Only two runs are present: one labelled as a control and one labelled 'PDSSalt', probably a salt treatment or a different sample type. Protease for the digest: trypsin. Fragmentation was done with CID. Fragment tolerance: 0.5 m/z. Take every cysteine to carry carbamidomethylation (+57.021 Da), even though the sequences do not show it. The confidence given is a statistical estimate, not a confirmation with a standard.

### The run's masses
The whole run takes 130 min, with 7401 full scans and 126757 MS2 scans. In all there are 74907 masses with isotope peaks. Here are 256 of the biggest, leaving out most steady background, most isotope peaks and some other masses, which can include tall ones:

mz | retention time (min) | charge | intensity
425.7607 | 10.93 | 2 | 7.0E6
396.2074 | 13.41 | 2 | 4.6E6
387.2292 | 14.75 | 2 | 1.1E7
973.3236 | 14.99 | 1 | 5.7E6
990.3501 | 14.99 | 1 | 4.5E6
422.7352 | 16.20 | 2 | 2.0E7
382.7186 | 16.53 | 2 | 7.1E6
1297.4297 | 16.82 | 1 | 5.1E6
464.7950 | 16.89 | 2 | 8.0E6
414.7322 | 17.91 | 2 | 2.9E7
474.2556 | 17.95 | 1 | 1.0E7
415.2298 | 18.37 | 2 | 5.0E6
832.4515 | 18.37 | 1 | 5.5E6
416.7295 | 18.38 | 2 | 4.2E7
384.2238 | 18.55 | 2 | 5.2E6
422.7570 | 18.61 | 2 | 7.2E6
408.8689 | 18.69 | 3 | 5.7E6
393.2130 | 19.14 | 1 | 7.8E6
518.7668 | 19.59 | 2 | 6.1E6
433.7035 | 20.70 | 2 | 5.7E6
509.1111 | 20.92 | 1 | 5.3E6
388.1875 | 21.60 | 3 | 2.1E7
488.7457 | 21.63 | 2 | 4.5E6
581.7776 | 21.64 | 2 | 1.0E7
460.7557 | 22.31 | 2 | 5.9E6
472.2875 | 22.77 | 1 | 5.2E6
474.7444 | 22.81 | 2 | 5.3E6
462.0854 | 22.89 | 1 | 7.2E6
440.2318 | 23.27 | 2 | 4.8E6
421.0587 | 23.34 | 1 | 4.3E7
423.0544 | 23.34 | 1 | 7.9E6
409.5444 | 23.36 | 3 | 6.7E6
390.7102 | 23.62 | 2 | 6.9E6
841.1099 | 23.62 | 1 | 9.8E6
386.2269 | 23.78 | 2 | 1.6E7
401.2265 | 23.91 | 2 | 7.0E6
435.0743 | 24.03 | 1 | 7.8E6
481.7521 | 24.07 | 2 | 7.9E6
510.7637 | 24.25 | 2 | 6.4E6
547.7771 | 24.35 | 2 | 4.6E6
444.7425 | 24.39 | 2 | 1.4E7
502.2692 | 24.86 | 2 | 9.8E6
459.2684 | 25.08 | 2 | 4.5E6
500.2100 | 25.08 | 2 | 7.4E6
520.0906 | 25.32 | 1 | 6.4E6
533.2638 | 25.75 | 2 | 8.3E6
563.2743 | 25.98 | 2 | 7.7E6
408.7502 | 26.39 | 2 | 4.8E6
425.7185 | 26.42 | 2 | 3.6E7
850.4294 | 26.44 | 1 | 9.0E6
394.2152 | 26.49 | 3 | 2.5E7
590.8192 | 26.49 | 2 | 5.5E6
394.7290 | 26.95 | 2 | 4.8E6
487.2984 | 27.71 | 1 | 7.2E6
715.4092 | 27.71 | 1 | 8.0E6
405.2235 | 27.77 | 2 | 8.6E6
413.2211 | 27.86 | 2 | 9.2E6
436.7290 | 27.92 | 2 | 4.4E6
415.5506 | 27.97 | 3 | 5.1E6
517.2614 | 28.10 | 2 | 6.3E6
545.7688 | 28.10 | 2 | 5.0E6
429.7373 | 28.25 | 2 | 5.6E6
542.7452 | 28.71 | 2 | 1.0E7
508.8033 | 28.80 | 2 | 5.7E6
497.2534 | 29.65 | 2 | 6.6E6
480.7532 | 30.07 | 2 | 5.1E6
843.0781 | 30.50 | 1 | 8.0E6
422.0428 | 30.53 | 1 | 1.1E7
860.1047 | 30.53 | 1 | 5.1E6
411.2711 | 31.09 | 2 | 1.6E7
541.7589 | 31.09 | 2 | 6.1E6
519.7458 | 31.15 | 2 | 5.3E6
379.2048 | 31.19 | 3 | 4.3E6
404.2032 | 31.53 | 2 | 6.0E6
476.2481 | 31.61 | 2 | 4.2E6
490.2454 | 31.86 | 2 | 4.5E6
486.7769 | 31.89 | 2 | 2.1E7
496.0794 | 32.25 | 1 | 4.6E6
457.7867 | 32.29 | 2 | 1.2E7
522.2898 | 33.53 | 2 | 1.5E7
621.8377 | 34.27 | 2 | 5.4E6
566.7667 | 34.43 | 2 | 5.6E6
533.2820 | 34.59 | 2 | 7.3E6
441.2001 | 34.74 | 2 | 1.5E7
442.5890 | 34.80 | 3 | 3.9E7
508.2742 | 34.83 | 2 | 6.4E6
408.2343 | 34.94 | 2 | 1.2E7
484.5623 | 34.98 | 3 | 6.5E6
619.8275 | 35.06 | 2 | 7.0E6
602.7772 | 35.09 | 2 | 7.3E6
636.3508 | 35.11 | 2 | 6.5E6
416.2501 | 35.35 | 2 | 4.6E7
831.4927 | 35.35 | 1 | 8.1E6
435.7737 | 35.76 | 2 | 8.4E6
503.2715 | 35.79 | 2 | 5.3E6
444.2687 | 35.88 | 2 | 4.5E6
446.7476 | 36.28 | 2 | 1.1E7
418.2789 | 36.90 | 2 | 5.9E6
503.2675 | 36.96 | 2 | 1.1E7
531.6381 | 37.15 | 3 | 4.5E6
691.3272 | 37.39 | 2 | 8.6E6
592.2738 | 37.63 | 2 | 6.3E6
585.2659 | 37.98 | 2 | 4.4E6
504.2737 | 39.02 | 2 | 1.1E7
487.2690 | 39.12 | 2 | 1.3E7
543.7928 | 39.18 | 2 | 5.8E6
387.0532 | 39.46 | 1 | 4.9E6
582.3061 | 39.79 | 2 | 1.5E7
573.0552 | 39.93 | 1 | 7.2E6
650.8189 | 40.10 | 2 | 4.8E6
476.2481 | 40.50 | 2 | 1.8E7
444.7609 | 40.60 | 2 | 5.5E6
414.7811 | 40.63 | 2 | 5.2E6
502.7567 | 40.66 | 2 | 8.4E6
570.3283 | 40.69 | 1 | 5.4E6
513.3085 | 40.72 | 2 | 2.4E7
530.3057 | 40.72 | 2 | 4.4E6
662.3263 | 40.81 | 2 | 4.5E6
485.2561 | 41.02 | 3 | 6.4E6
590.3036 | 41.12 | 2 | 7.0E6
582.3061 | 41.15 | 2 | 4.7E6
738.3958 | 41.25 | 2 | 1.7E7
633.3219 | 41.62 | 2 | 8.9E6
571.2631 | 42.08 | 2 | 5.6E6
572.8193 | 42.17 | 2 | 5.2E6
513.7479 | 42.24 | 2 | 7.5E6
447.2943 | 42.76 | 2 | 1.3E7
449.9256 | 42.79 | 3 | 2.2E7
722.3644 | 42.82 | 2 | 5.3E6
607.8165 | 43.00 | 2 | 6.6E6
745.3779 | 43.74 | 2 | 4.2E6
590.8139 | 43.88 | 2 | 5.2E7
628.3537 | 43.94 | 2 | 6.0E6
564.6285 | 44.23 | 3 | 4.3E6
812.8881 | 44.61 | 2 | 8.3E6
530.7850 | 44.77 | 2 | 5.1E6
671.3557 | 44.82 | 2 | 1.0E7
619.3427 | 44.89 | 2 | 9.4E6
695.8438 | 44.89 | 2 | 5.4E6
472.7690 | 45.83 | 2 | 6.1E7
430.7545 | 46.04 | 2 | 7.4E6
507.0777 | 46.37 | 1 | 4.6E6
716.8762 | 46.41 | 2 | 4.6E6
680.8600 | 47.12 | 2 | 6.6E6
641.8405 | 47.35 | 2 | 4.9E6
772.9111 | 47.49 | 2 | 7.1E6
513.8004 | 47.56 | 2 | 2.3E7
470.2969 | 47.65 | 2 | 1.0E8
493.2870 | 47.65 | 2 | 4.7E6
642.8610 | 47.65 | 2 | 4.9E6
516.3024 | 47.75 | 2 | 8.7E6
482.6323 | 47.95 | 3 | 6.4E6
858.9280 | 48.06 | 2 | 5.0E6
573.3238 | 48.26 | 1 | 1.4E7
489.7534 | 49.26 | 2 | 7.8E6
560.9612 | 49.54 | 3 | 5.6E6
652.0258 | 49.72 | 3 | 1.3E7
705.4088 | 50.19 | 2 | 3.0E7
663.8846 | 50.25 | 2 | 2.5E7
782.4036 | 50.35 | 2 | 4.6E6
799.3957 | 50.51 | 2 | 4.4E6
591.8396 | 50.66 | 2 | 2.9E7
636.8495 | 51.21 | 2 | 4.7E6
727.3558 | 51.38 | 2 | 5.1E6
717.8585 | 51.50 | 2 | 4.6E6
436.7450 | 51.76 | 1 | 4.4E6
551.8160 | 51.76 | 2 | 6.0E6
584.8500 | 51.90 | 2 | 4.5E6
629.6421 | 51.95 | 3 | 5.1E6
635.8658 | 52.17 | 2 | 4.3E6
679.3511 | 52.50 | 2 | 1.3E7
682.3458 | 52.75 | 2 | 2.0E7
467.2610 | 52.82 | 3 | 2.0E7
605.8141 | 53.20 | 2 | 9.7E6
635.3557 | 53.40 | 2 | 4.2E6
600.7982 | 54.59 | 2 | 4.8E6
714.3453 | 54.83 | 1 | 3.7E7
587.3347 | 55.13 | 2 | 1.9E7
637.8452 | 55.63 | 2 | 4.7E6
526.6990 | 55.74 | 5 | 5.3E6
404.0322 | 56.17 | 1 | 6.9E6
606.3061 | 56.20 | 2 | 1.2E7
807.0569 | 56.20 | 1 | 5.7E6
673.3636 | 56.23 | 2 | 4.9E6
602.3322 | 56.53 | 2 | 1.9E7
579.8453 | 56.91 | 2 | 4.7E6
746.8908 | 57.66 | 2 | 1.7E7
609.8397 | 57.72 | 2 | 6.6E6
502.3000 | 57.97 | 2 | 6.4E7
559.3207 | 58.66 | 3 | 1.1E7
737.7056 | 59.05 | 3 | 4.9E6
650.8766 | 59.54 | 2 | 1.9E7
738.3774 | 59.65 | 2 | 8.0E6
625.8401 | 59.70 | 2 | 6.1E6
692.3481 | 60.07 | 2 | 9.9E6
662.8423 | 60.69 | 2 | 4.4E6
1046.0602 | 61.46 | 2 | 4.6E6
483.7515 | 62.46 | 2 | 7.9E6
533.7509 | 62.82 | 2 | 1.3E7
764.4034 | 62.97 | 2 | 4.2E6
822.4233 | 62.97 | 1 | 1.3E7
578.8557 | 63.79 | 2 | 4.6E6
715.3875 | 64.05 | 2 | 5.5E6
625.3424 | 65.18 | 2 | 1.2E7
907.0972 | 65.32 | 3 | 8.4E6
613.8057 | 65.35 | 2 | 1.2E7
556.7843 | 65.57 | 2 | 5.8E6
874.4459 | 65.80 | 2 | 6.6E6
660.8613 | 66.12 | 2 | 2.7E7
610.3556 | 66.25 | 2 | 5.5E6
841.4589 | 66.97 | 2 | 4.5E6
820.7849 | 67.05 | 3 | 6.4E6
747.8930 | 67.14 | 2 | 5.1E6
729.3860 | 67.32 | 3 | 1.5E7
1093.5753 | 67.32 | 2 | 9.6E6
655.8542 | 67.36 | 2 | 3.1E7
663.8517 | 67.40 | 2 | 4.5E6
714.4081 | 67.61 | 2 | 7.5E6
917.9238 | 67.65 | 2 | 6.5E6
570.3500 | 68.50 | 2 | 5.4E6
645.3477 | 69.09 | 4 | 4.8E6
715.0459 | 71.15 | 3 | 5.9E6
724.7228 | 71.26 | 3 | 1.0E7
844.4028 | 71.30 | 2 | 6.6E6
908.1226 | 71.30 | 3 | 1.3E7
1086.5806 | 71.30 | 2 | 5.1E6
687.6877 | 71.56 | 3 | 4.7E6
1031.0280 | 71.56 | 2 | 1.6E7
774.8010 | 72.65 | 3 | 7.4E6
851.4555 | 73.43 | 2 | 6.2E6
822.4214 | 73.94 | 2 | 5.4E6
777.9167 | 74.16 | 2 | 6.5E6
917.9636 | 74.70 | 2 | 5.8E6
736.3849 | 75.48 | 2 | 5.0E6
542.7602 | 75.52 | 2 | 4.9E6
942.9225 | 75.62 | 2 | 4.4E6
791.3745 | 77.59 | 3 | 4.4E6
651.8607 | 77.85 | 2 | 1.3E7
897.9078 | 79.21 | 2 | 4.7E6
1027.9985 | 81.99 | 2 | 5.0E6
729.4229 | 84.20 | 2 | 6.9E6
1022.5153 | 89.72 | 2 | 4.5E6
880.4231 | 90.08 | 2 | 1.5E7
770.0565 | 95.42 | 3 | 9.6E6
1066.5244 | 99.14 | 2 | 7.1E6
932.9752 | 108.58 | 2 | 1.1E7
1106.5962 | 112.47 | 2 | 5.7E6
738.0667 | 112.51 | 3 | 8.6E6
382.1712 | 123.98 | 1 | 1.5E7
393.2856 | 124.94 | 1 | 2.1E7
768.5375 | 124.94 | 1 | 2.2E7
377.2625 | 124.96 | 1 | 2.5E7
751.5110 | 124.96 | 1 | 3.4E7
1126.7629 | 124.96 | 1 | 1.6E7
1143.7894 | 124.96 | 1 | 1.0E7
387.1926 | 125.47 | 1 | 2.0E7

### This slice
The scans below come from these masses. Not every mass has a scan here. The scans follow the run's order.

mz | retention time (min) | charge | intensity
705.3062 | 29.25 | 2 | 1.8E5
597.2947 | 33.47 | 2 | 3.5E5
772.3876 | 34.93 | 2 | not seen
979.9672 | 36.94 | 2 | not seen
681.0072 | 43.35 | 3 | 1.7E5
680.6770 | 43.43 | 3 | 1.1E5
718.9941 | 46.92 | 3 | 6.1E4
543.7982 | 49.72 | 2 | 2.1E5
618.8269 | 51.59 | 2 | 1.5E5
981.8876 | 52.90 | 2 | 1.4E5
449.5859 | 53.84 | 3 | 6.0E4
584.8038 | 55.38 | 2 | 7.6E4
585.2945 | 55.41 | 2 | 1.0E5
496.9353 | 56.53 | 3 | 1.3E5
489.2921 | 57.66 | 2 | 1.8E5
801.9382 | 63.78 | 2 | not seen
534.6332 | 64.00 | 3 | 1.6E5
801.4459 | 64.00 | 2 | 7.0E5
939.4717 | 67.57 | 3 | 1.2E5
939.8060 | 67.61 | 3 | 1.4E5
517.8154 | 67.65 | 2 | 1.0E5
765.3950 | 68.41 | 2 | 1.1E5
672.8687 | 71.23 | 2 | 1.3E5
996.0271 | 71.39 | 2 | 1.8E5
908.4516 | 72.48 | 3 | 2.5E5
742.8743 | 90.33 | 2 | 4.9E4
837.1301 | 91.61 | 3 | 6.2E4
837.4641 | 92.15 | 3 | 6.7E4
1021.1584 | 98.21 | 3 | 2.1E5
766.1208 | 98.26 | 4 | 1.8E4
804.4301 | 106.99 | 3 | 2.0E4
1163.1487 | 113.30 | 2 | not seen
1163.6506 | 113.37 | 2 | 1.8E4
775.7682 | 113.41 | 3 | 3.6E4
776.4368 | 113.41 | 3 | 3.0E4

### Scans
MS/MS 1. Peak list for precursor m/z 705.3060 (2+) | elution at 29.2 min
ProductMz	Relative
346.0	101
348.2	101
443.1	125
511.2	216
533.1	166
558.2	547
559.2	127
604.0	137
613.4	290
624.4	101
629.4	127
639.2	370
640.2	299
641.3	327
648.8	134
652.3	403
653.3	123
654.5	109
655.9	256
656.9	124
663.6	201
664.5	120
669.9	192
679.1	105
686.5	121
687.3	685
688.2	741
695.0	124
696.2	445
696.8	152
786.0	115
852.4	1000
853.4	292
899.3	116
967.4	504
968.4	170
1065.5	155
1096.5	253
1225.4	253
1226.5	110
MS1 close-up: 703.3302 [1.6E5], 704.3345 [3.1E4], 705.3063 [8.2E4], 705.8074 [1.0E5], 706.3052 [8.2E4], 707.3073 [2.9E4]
Sequence: LAEEDPDEYSNK
Match confidence: 0.99
Assigned peaks: 852.4: y7+; 558.2: b5+; 967.4: y8+; 696.2: prec-H2O++; 640.2: y5+; 853.4: y7+ isotope; 613.4: y10++; 1096.5: y9+; 1225.4: y10+; 511.2: y4+; 968.4: y8+ isotope; 648.8: y11++; 559.2: b5+ isotope; 443.1: b4+; 899.3: b8+; 1226.5: y10+ isotope; 348.2: y3+

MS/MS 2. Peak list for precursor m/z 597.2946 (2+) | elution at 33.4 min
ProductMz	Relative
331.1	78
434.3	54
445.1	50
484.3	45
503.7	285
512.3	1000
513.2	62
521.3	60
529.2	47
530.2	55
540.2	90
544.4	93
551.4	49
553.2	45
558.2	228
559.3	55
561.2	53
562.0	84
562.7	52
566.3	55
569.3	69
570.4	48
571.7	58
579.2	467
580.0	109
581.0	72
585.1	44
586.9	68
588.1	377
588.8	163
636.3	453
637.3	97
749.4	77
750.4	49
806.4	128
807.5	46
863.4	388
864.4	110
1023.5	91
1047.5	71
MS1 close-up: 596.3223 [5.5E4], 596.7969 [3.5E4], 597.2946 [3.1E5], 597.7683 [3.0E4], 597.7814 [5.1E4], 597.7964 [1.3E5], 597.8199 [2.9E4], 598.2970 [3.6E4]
Sequence: GLCGGIN(deam)STSVK
Match confidence: 0.99
Assigned peaks: 512.3: y10++; 636.3: y6+; 863.4: y9+; 588.1: prec-H2O++; 558.2: b6+; 806.4: y8+; 864.4: y9+ isotope; 637.3: y6+ isotope; 1023.5: y10+; 540.2: b6-H2O+; 331.1: b3+; 749.4: y7+; 1047.5: b11+; 521.3: y5+; 559.3: b6+ isotope; 530.2: a6+; 434.3: y4+; 445.1: b5+; 807.5: y8+ isotope

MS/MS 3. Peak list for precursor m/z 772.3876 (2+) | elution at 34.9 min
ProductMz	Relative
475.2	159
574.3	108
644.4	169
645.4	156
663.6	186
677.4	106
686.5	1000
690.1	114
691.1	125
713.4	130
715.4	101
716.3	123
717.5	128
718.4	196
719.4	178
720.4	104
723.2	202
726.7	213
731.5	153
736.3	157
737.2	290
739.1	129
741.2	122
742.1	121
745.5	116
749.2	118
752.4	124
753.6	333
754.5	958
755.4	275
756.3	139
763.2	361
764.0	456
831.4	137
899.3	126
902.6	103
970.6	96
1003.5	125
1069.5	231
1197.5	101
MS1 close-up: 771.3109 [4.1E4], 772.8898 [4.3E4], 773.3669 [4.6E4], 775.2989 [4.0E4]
Sequence: ATPEAATADAAVQTAR
Match confidence: 0.99
Assigned peaks: 686.5: y14++; 763.2: prec-H2O++; 1069.5: b12+; 475.2: y4+; 645.4: y6+; 831.4: y8+; 713.4: b8+; 899.3: b10+; 1003.5: y10+; 716.3: y7+; 574.3: y5+; 902.6: y9+; 1197.5: b13+; 970.6: b11+

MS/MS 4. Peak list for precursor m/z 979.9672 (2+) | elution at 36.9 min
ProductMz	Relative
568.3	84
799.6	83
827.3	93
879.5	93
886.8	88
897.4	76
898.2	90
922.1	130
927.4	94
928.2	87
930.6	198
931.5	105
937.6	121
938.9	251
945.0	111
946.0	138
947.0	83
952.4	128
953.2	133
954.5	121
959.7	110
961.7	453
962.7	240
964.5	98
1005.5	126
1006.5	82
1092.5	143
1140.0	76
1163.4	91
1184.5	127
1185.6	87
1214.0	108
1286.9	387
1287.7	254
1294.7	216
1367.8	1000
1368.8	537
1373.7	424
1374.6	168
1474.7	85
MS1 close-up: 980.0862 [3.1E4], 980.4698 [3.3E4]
Sequence: VSGAVATPIAGAGGGEDGSEEK
Match confidence: 0.90
Assigned peaks: 1373.7: y15+; 930.6: y21++; 1374.6: y15+ isotope; 1092.5: y12+; 964.5: y10+; 1163.4: y13+; 1474.7: y16+; 568.3: b7-H2O+

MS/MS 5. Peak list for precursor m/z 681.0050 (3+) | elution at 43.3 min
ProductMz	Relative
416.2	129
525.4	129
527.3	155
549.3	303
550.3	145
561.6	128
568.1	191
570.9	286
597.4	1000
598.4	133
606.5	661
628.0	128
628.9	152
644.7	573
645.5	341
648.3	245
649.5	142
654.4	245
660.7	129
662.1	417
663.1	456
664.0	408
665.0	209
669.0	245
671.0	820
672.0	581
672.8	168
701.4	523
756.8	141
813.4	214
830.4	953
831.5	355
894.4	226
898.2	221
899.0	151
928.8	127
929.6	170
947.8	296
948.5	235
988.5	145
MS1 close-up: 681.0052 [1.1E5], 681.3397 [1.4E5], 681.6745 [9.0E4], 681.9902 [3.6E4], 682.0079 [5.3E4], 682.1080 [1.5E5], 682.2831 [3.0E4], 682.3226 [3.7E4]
Sequence: AINSAHVEACSAEN(deam)GIGLVK
Match confidence: 0.85
Assigned peaks: 597.4: b12-H2O++; 830.4: y8+; 671.0: b13++; 606.5: b12++; 701.4: y7+; 831.5: y8+ isotope; 947.8: b19++; 570.9: b11++; 813.4: b16++ or y8-NH3+; 527.3: b10++; 988.5: y10+; 756.8: b15++; 416.2: y4+; 928.8: y18++

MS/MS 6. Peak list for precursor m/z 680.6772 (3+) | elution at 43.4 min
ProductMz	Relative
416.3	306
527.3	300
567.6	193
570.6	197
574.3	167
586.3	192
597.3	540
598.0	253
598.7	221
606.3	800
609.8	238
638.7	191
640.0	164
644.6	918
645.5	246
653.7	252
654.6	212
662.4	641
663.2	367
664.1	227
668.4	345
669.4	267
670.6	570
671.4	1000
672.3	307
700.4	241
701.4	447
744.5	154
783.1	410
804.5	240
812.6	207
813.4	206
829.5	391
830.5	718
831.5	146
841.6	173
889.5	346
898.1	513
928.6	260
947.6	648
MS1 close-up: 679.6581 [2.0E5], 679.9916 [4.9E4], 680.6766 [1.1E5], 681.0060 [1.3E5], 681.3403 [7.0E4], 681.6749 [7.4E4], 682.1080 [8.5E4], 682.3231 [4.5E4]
Compared with scan 5, this peptide measures about 0.98 Da lighter. The peaks in common include that scan's b10++, b11++, b12++, b13++, b19++, y4+ and y18++.
Sequence: AINSAHVEACSAENGIGLVK
Match confidence: 0.99
Assigned peaks: 606.3: b12++; 947.6: b19++; 670.6: b13++; 898.1: b18++; 829.5: y8+; 416.3: y4+; 527.3: b10++; 928.6: y18++; 700.4: y7+; 609.8: y12++; 570.6: b11++; 586.3: y6+; 841.6: b17++; 574.3: y11++

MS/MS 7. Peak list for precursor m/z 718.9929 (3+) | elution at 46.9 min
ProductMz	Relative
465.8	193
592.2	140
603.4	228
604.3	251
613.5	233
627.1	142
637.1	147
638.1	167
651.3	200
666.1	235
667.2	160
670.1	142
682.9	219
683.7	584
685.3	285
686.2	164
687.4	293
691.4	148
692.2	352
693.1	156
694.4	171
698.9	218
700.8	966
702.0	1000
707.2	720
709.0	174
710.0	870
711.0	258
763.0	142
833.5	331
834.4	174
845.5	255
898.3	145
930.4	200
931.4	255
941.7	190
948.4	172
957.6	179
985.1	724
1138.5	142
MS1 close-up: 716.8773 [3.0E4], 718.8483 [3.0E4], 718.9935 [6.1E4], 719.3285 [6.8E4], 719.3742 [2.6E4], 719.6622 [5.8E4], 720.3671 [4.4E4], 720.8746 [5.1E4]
Sequence: GESSEEDFKESPSDTLELR
Match confidence: 0.99
Assigned peaks: 985.1: y17++; 833.5: y7+ or y14++; 604.3: b11-H2O++; 613.5: b11++; 930.4: y8+; 465.8: y8++; 941.7: y16++; 638.1: y11++; 898.3: y15++; 1138.5: b10+; 763.0: b14++

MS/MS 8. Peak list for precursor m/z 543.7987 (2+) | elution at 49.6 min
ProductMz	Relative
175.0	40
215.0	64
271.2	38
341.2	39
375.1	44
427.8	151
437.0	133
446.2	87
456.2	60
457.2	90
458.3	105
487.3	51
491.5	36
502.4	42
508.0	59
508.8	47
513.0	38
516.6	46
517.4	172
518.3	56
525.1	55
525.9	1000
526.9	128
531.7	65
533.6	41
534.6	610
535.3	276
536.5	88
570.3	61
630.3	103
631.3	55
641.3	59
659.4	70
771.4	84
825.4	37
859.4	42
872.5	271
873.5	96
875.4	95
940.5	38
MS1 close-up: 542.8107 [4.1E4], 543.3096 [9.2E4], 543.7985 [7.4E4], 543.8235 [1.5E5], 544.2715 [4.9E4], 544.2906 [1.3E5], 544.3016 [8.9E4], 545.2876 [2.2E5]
Sequence: GDAGGVLAAISR
Match confidence: 0.99
Assigned peaks: 534.6: prec-H2O++; 517.4: y5+; 630.3: y6+; 457.2: b6+; 446.2: y4+; 570.3: b7+; 641.3: b8+; 518.3: y5+ isotope; 631.3: y6+ isotope; 375.1: y3+; 175.0: y1+; 825.4: b10+

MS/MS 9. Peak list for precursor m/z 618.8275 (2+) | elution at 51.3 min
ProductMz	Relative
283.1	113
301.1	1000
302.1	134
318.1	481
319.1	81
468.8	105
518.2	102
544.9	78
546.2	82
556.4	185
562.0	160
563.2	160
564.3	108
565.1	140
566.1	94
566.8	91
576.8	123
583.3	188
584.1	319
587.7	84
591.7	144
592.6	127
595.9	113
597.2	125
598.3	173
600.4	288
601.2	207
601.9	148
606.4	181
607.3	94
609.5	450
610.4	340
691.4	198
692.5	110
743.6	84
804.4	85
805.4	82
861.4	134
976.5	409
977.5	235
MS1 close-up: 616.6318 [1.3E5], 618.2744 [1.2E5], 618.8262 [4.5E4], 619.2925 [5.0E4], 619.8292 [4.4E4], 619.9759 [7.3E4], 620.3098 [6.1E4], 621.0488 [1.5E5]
Sequence: IFDGIQESISK
Match confidence: 0.99
Assigned peaks: 609.5: prec-H2O++; 976.5: y9+; 977.5: y9+ isotope; 691.4: y6+; 563.2: y5+; 861.4: y8+; 692.5: y6+ isotope; 804.4: y7+; 546.2: b5+

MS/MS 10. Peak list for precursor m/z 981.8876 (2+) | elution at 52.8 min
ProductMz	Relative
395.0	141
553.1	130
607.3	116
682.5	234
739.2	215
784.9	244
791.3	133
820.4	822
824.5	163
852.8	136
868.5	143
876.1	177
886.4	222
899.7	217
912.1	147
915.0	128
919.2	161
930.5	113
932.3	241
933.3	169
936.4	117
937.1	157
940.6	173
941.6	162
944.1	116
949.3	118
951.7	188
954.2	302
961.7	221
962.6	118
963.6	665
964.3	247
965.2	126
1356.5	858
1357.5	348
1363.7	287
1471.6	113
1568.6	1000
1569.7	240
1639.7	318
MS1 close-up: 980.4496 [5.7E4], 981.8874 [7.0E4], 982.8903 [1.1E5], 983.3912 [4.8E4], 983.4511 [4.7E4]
Sequence: YCAPDPEEDFGEGYEGK
Match confidence: 0.99
Assigned peaks: 1568.6: y14+; 1356.5: y12+; 820.4: y15++; 1357.5: y12+ isotope; 1639.7: y15+; 784.9: y14++; 1569.7: y14+ isotope; 886.4: y8+; 739.2: y7+; 395.0: b3+; 553.1: y5+; 607.3: b5+; 1471.6: y13+

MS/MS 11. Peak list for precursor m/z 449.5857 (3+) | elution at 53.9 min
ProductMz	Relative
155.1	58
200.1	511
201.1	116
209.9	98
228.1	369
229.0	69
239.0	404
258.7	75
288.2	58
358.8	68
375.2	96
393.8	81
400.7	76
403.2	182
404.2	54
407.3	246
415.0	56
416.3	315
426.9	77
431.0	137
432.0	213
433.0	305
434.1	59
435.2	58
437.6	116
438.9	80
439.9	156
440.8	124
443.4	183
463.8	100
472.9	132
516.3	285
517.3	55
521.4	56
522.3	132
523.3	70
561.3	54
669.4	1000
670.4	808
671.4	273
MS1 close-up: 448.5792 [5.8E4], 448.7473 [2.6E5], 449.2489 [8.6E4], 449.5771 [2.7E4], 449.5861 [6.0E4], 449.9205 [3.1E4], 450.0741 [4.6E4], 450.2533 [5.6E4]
Sequence: RPYVDSLIDLR
Match confidence: 0.95
Assigned peaks: 416.3: y7++ or b7++; 516.3: y4+ or b4+; 407.3: b7-H2O++ or y7-H2O++; 403.2: y3+; 472.9: b8++; 463.8: b8-H2O++; 358.8: y6++; 288.2: y2+; 521.4: b9-H2O++; 404.2: y3+ isotope

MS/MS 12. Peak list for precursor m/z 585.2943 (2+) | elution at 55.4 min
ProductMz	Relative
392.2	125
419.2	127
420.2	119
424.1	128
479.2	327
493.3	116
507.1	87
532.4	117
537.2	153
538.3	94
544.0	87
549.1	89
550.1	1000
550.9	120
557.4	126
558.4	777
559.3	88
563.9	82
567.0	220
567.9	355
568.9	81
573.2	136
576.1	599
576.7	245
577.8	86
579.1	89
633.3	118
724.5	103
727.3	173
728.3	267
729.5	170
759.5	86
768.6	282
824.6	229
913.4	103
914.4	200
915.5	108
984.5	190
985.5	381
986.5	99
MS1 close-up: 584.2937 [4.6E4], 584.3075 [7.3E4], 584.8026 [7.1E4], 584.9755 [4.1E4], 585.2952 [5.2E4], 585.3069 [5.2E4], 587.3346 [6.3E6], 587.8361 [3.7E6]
Sequence: ALASVDFN(deam)GFK
Match confidence: 0.90
Assigned peaks: 550.1: y10++; 576.1: prec-H2O++; 985.5: y9+; 728.3: y6+; 914.4: y8+; 557.4: b6+; 493.3: y9++; 915.5: y8+ isotope; 986.5: y9+ isotope

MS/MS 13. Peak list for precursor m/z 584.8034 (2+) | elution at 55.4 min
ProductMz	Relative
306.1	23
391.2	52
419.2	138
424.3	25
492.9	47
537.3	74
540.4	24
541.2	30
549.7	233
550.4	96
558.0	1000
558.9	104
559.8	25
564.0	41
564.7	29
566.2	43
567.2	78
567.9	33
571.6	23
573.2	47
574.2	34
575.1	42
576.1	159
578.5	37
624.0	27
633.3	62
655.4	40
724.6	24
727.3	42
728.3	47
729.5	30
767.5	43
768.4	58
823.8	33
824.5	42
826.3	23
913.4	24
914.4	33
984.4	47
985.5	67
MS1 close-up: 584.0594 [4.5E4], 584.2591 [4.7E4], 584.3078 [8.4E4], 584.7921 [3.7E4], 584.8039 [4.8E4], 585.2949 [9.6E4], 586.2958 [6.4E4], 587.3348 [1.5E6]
Sequence: ALASVDFNGFK
Match confidence: 0.99
Assigned peaks: 549.7: y10++; 576.1: prec-H2O++; 984.4: y9+; 727.3: y6+; 424.3: b5-H2O+; 913.4: y8+; 826.3: y7+

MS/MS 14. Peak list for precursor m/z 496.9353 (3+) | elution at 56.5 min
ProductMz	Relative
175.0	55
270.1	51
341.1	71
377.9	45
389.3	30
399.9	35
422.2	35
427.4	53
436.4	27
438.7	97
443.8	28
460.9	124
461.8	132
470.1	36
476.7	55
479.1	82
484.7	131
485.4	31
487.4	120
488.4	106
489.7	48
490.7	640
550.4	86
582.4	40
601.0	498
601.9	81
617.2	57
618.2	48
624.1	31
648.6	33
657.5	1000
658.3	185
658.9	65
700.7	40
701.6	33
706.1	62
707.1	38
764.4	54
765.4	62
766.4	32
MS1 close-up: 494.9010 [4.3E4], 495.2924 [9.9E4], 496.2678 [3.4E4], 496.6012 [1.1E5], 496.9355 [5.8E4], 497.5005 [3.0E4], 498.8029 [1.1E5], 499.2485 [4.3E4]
Sequence: SSLTFVHVPFPEK with an M+1 precursor
Match confidence: 0.99
Assigned peaks: 657.5: y11++; 490.7: prec-H2O+++; 601.0: y10++; 461.8: y12-H2O+++; 484.7: b9++; 438.7: y11+++; 550.4: y9++; 175.0: b2+; 476.7: y8++; 270.1: b3-H2O+; 389.3: b4+; 436.4: b8++

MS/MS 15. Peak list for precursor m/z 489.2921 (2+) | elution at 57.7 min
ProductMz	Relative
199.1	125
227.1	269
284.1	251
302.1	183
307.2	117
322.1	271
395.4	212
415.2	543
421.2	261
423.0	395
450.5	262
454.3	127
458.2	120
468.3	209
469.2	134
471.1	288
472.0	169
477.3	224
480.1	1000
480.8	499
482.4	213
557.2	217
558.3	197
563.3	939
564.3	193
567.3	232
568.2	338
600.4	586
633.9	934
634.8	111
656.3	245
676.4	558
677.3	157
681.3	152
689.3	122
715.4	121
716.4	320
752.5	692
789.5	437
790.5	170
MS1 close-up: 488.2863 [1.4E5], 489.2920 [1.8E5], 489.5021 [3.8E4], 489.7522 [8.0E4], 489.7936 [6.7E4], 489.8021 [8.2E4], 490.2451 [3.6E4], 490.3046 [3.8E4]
Sequence: STLIAAVFR
Match confidence: 0.99
Assigned peaks: 480.1: prec-H2O++; 563.3: y5+; 676.4: y6+; 415.2: b4+; 789.5: y7+; 322.1: y2+; 421.2: y3+; 284.1: b3-H2O+; 656.3: b7+; 557.2: b6+; 395.4: y7++; 468.3: b5-H2O+; 564.3: y5+ isotope; 302.1: b3+; 790.5: y7+ isotope; 677.3: y6+ isotope; 458.2: a5+

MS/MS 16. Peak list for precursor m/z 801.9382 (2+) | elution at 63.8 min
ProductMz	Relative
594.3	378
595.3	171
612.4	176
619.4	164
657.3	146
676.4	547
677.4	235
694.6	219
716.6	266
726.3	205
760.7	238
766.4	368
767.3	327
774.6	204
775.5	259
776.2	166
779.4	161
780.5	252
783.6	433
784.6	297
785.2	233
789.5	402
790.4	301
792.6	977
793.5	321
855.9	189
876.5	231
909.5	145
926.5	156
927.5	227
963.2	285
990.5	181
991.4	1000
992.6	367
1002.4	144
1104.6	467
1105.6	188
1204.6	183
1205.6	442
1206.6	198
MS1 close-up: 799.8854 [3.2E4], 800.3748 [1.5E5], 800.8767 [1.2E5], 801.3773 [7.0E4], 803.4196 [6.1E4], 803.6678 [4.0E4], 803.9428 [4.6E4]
Sequence: AVNITIN(deam)SIGTELTR
Match confidence: 0.98
Assigned peaks: 991.4: y9+; 792.6: prec-H2O++; 676.4: y6+; 1104.6: y10+; 1205.6: y11+; 789.5: y7+; 594.3: b6-H2O+; 766.4: y14++; 992.6: y9+ isotope; 677.4: y6+ isotope; 876.5: y8+; 927.5: b9+; 1206.6: y11+ isotope; 1105.6: y10+ isotope; 612.4: b6+; 619.4: y5+; 909.5: b9-H2O+

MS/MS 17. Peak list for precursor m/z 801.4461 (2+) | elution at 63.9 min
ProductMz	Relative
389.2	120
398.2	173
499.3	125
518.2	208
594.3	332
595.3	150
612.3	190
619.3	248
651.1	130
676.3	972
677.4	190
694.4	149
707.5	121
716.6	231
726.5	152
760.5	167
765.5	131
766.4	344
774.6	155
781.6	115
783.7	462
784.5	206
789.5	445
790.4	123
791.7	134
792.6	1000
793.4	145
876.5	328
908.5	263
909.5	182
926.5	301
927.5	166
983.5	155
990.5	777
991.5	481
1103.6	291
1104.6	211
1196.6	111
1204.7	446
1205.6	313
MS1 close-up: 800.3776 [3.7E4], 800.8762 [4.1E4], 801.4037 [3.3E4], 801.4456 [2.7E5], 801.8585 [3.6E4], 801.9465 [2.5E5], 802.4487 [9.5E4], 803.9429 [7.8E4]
Relative to scan 16, the neutral mass is about 0.98 Da lighter. The peaks in common include scan 16's b6+, y5+, y6+, y7+, y8+ and y14++.
Sequence: AVNITINSIGTELTR
Match confidence: 0.99
Assigned peaks: 792.6: prec-H2O++; 676.3: y6+; 990.5: y9+; 991.5: y9+ isotope; 1204.7: y11+; 789.5: y7+; 766.4: y14++; 594.3: b6-H2O+; 876.5: y8+; 1205.6: y11+ isotope; 926.5: b9+; 1103.6: y10+; 908.5: b9-H2O+; 619.3: y5+; 716.6: y13++; 1104.6: y10+ isotope; 518.2: y4+; 612.3: b6+; 677.4: y6+ isotope; 398.2: b4+; 927.5: b9+ isotope; 983.5: b10+; 726.5: b7+; 499.3: b5+; 790.4: y7+ isotope; 389.2: y3+; 1196.6: b12-NH3+

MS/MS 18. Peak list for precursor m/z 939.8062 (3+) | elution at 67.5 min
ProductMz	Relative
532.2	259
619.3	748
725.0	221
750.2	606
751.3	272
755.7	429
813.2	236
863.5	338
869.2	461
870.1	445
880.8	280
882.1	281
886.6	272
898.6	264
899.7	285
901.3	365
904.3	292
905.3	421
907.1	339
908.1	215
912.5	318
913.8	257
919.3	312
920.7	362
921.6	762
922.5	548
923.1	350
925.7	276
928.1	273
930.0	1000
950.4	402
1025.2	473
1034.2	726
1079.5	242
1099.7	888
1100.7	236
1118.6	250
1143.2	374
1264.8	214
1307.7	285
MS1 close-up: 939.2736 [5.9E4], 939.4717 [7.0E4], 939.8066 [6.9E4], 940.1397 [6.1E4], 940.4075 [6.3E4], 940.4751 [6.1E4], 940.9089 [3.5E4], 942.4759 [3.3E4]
Sequence: VAITRPLAVTNCNVDLESLMSDQNR with an M+1 precursor
Match confidence: 0.90
Assigned peaks: 1099.7: b20++; 921.6: b9+; 619.3: y5+; 1034.2: b19++; 750.2: y6+; 922.5: b9+ isotope; 755.7: b14++; 950.4: y8+; 1143.2: b21++; 863.5: y7+; 1307.7: y11+; 751.3: y6+ isotope; 532.2: y4+; 1118.6: b11-H2O+; 1079.5: y9+; 813.2: b15++; 1264.8: b23++

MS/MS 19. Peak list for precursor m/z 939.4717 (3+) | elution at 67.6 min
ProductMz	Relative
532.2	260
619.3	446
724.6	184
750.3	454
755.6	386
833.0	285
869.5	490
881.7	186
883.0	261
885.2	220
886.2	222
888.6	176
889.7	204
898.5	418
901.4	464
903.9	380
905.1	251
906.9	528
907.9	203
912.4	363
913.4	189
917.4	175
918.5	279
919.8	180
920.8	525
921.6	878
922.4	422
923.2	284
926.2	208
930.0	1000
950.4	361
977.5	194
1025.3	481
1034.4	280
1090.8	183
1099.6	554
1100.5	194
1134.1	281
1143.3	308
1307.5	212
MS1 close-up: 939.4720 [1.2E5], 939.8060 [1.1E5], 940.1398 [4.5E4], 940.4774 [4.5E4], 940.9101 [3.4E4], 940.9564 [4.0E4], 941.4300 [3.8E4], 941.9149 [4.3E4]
Sequence: VAITRPLAVTNCNVDLESLMSDQNR
Match confidence: 0.90
Assigned peaks: 921.6: b9+; 1099.6: b20++; 869.5: b16++; 750.3: y6+; 619.3: y5+; 755.6: b14++; 950.4: y8+; 1143.3: b21++; 1134.1: b21-H2O++; 1034.4: b19++; 883.0: y23+++; 532.2: y4+; 1307.5: y11+; 977.5: b18++; 1090.8: b20-H2O++

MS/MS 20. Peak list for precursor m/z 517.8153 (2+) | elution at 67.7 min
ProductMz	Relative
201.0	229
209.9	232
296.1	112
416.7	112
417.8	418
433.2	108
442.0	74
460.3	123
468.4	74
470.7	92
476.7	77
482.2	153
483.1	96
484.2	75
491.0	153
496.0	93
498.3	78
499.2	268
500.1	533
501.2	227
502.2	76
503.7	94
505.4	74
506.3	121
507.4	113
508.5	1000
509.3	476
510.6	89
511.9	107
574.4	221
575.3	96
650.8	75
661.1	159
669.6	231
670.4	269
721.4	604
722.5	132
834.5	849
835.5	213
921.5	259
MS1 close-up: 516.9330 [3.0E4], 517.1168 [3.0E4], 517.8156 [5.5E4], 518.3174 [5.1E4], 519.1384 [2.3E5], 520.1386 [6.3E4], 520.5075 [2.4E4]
Sequence: LSLFNSLLK
Match confidence: 0.95
Assigned peaks: 508.5: prec-H2O++; 834.5: y7+; 721.4: y6+; 417.8: y7++; 921.5: y8+; 201.0: b2+; 574.4: y5+; 835.5: y7+ isotope; 722.5: y6+ isotope; 460.3: y4+; 296.1: b3-H2O+

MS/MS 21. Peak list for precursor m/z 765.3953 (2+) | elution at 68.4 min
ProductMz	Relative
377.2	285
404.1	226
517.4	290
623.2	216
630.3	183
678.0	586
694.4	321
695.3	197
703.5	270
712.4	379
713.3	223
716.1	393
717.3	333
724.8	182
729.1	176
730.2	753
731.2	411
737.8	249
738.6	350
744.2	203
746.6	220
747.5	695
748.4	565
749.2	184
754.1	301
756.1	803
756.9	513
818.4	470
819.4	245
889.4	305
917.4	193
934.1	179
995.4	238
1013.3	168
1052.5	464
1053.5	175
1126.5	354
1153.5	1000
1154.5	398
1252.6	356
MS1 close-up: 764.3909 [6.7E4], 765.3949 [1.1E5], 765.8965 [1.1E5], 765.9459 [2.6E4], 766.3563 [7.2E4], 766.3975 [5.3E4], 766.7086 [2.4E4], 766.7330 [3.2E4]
Sequence: NYVTYATSLLQEK
Match confidence: 0.99
Assigned peaks: 1153.5: y10+; 756.1: prec-H2O++; 818.4: y7+; 1052.5: y9+; 1154.5: y10+ isotope; 1252.6: y11+; 1126.5: b10+; 717.3: y6+; 889.4: y8+; 517.4: y4+; 377.2: b3+; 819.4: y7+ isotope; 995.4: b9-H2O+; 404.1: y3+; 623.2: b5-H2O+; 630.3: y5+; 1053.5: y9+ isotope; 1013.3: b9+

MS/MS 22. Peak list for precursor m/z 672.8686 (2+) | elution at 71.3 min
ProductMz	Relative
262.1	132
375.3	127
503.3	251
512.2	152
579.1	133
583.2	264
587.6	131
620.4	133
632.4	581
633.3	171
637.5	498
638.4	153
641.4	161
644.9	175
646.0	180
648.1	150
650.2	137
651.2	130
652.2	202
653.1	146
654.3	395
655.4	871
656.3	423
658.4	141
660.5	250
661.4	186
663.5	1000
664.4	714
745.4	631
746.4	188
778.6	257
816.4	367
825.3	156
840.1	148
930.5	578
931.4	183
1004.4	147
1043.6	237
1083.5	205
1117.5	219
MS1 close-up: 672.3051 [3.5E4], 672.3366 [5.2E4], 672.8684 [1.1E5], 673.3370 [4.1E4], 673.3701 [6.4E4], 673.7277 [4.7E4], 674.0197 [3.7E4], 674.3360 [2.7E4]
Sequence: IGMLNALEQLSR
Match confidence: 0.99
Assigned peaks: 663.5: prec-H2O++; 745.4: y6+; 632.4: y5+; 930.5: y8+; 816.4: y7+; 503.3: y4+; 1043.6: y9+; 1083.5: b10+; 746.4: y6+ isotope; 931.4: y8+ isotope; 633.3: y5+ isotope; 825.3: b8-NH3+; 512.2: b5-NH3+; 262.1: y2+; 375.3: y3+

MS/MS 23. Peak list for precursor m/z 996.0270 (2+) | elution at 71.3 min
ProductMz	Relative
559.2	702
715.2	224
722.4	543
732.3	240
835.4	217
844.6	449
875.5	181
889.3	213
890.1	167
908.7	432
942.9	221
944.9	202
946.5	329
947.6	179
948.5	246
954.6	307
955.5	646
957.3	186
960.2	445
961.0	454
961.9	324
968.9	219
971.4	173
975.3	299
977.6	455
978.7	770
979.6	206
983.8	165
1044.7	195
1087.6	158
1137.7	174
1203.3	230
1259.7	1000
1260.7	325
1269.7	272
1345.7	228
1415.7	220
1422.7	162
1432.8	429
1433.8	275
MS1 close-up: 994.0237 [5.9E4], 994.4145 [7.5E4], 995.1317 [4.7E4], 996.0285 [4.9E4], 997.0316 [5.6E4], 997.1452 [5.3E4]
Sequence: LQVNNYPTLLLYPAEDK
Match confidence: 0.90
Assigned peaks: 1259.7: y11+; 559.2: y5+; 722.4: y6+; 1432.8: b12+; 1260.7: y11+ isotope; 1433.8: b12+ isotope; 1269.7: b11+; 948.5: y8+; 732.3: b6+; 715.2: b6-NH3+; 1415.7: b12-NH3+; 835.4: y7+; 875.5: y15++; 1422.7: y12+

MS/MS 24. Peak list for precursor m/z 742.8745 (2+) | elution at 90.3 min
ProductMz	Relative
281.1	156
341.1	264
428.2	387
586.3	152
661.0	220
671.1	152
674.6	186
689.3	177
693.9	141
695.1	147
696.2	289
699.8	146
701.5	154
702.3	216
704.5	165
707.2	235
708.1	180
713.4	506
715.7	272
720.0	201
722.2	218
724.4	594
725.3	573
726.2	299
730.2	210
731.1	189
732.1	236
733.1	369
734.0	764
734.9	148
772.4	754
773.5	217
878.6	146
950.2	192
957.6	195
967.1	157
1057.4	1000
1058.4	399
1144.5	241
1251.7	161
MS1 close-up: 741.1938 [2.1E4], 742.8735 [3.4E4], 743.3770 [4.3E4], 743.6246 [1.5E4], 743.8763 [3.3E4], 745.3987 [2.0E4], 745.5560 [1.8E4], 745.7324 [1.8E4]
Sequence: NLLSPSTPFFFNT
Match confidence: 0.85
Assigned peaks: 1057.4: y9+; 734.0: prec-H2O++; 772.4: y6+; 713.4: b7+; 1058.4: y9+ isotope; 428.2: b4+; 696.2: b7-NH3+; 341.1: b3+; 1144.5: y10+; 773.5: y6+ isotope; 957.6: b9+; 1251.7: b11+

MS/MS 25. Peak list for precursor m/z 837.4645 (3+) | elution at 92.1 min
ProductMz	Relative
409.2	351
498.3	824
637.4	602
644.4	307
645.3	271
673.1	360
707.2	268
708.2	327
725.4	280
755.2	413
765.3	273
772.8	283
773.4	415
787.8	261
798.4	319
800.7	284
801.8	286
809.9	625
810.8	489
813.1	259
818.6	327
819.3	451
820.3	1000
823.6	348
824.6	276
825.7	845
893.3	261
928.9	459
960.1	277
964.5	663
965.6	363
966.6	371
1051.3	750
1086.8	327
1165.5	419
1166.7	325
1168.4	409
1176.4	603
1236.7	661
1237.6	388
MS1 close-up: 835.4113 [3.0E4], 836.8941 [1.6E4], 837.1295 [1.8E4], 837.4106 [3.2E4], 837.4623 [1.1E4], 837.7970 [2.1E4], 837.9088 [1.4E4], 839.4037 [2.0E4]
Sequence: AAVVAEIANNLVAPVIGEANLAAYR with an M+1 precursor
Match confidence: 0.90
Assigned peaks: 1051.3: b22++; 964.5: y9+; 1236.7: b13+; 637.4: y12++; 928.9: y18++; 1165.5: b12+; 773.4: b16++; 1168.4: b24++; 1237.6: b13+ isotope; 965.6: y9+ isotope; 673.1: y13++; 409.2: y3+; 1086.8: b23++; 1166.7: b12+ isotope; 801.8: b17++; 725.4: b8+; 893.3: y17++ or b19-H2O++

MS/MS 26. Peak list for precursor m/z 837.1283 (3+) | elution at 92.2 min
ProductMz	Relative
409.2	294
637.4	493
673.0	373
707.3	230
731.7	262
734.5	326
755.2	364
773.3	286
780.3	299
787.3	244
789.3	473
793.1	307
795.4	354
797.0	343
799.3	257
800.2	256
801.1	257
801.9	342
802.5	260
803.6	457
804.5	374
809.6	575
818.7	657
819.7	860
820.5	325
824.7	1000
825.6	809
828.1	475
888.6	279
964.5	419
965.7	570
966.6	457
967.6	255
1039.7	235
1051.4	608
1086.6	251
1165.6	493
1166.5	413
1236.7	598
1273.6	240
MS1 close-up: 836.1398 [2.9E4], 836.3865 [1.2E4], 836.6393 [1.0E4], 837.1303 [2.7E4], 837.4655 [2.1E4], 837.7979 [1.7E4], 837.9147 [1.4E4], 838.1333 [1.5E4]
Sequence: AAVVAEIANNLVAPVIGEANLAAYR
Match confidence: 0.60
Assigned peaks: 1051.4: b22++; 1236.7: b13+; 1165.6: b12+; 637.4: y12++; 964.5: y9+; 1166.5: b12+ isotope; 673.0: y13++; 801.9: b17++; 793.1: b17-H2O++; 409.2: y3+; 773.3: b16++; 1086.6: b23++; 1273.6: y12+; 707.3: y6+

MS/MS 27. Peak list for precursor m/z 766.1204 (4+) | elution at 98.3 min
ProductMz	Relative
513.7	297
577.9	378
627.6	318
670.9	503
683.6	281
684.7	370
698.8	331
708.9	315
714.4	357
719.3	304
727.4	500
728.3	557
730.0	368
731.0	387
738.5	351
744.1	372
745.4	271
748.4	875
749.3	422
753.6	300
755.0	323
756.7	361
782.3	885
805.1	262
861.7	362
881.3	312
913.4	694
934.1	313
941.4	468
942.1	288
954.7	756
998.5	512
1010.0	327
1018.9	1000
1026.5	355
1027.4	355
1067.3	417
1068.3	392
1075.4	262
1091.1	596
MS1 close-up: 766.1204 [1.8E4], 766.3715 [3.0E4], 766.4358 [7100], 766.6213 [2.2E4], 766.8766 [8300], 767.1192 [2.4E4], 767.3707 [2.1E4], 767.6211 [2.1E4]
Sequence: KIEDAVDAAIQWLDANQLGEVDEFEDK
Match confidence: 0.90
Assigned peaks: 1018.9: y17++; 782.3: y6+; 954.7: y16++; 913.4: b9+; 1091.1: b20++; 670.9: b12++; 727.4: b13++; 941.4: b17++; 1067.3: y9+; 577.9: b11++; 861.7: y15++; 1026.5: b10+ or b19++; 881.3: y7+; 513.7: b10++; 1075.4: y18++; 805.1: y14++

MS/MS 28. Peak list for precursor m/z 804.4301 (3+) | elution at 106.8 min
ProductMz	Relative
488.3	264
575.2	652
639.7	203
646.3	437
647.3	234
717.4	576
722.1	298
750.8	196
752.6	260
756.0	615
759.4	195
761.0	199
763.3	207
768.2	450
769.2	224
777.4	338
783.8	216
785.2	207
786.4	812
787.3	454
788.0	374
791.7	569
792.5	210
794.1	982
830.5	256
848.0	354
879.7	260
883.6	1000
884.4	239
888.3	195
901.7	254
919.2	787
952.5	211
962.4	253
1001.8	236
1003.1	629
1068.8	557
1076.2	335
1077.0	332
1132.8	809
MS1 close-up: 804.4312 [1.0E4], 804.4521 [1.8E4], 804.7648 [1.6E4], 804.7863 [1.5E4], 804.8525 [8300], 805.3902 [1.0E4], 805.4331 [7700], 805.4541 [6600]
Sequence: NYITYALALLQEEATDEIVIK with an M+1 precursor
Match confidence: 0.60
Assigned peaks: 786.4: y14++; 1132.8: b20++; 848.0: b15++; 1076.2: b19++; 750.8: y13++; 888.3: y8+

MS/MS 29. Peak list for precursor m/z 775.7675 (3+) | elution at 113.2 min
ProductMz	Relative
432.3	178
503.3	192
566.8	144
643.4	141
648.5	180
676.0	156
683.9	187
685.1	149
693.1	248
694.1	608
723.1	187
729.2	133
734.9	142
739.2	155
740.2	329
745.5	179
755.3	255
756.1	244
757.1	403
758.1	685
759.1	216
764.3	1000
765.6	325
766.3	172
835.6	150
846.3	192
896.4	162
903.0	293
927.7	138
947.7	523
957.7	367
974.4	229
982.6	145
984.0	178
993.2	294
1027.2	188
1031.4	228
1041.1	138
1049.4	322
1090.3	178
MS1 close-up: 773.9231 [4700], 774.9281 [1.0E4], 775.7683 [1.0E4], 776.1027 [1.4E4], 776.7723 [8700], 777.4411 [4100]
Sequence: NLLASSDPEVVVAALETLASVVK
Match confidence: 0.90
Assigned peaks: 764.3: y15++; 947.7: b19++; 957.7: y19++; 740.2: b15++; 1049.4: y21++; 993.2: y20++; 903.0: b18-H2O++; 846.3: y8+ or b17-H2O++; 503.3: y5+; 683.9: b14++; 648.5: b13++; 1090.3: b22++; 432.3: y4+

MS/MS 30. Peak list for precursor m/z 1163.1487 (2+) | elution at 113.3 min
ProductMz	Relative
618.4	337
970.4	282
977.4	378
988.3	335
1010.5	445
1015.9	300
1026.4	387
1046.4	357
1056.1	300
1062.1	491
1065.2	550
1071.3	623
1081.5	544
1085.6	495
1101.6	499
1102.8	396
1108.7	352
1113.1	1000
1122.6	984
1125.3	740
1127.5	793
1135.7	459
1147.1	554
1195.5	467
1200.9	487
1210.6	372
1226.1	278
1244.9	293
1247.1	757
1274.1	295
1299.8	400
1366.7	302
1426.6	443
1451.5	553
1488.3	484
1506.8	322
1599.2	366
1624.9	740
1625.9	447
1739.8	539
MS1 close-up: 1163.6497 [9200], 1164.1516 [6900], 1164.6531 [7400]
Sequence: NLLASSDPEVVVAALETLASVVK
Match confidence: 0.90
Assigned peaks: 1624.9: y16+; 1739.8: y17+; 1101.6: y11+; 1200.9: y12+; 1625.9: y16+ isotope; 1299.8: y13+; 1026.4: b10+; 1366.7: b14+

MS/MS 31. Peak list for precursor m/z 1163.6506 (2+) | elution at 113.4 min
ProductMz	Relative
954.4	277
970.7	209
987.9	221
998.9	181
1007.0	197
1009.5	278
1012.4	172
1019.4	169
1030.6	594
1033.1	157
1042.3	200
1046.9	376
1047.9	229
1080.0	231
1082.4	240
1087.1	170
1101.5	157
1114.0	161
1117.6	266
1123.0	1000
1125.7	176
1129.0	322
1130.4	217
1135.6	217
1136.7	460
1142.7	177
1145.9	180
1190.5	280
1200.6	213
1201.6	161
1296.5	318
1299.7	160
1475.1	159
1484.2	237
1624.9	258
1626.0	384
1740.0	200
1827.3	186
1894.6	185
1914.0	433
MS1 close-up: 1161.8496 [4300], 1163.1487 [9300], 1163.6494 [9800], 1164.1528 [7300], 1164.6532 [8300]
Sequence: NLLASSDPEVVVAALETLASVVK with an M+1 precursor
Match confidence: 0.90
Assigned peaks: 1030.6: y10+; 1914.0: y19+; 1009.5: b10-NH3+; 1624.9: y16+; 1200.6: y12+; 1740.0: y17+; 1125.7: b11+; 1201.6: y12+ isotope; 1299.7: y13+; 1101.5: y11+

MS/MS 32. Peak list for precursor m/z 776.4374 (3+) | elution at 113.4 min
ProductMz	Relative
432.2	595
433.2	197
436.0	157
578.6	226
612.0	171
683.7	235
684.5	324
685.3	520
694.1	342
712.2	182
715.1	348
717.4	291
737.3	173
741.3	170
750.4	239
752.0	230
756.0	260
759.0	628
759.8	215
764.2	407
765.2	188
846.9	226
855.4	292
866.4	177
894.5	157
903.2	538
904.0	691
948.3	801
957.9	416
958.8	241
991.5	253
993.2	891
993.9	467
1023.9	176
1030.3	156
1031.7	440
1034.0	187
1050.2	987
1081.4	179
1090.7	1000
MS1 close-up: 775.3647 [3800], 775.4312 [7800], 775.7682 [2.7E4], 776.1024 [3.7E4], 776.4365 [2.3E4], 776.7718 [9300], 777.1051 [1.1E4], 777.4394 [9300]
Sequence: NLLASSDPEVVVAALETLASVVK with an M+2 precursor
Match confidence: 0.45
Assigned peaks: 993.2: y20++; 432.2: y4+; 903.2: b18-H2O++; 1031.7: b21-H2O++; 957.9: y19++; 764.2: y15++; 855.4: b17++; 717.4: y7+; 991.5: b20++; 433.2: y4+ isotope

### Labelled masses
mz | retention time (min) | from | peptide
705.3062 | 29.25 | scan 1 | LAEEDPDEYSNK
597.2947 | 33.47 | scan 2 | GLCGGIN(deam)STSVK
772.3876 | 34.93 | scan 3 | ATPEAATADAAVQTAR
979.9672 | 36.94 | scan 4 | VSGAVATPIAGAGGGEDGSEEK
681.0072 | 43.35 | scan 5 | AINSAHVEACSAEN(deam)GIGLVK
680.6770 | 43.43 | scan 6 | AINSAHVEACSAENGIGLVK
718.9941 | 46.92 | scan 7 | GESSEEDFKESPSDTLELR
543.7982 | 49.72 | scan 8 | GDAGGVLAAISR
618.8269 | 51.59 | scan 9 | IFDGIQESISK
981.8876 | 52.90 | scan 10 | YCAPDPEEDFGEGYEGK
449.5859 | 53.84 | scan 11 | RPYVDSLIDLR
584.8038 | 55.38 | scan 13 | ALASVDFNGFK
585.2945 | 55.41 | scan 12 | ALASVDFN(deam)GFK
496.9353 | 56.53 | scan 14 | SSLTFVHVPFPEK with an M+1 precursor
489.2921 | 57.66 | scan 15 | STLIAAVFR
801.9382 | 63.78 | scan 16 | AVNITIN(deam)SIGTELTR
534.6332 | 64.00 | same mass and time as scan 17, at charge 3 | AVNITINSIGTELTR
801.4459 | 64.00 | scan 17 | AVNITINSIGTELTR
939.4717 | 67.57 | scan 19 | VAITRPLAVTNCNVDLESLMSDQNR
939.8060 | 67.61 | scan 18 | VAITRPLAVTNCNVDLESLMSDQNR with an M+1 precursor
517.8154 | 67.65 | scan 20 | LSLFNSLLK
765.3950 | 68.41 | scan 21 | NYVTYATSLLQEK
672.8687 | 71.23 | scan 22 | IGMLNALEQLSR
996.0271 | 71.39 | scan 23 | LQVNNYPTLLLYPAEDK
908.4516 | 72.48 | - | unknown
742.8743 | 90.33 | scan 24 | NLLSPSTPFFFNT
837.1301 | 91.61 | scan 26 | AAVVAEIANNLVAPVIGEANLAAYR (uncertain)
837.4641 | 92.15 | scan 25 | AAVVAEIANNLVAPVIGEANLAAYR with an M+1 precursor
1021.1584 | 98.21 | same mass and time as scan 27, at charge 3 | KIEDAVDAAIQWLDANQLGEVDEFEDK
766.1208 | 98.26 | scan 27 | KIEDAVDAAIQWLDANQLGEVDEFEDK
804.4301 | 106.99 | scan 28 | NYITYALALLQEEATDEIVIK with an M+1 precursor (uncertain)
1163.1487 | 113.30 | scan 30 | NLLASSDPEVVVAALETLASVVK
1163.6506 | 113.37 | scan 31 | NLLASSDPEVVVAALETLASVVK with an M+1 precursor
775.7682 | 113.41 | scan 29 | NLLASSDPEVVVAALETLASVVK
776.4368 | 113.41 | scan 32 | NLLASSDPEVVVAALETLASVVK with an M+2 precursor (only a guess)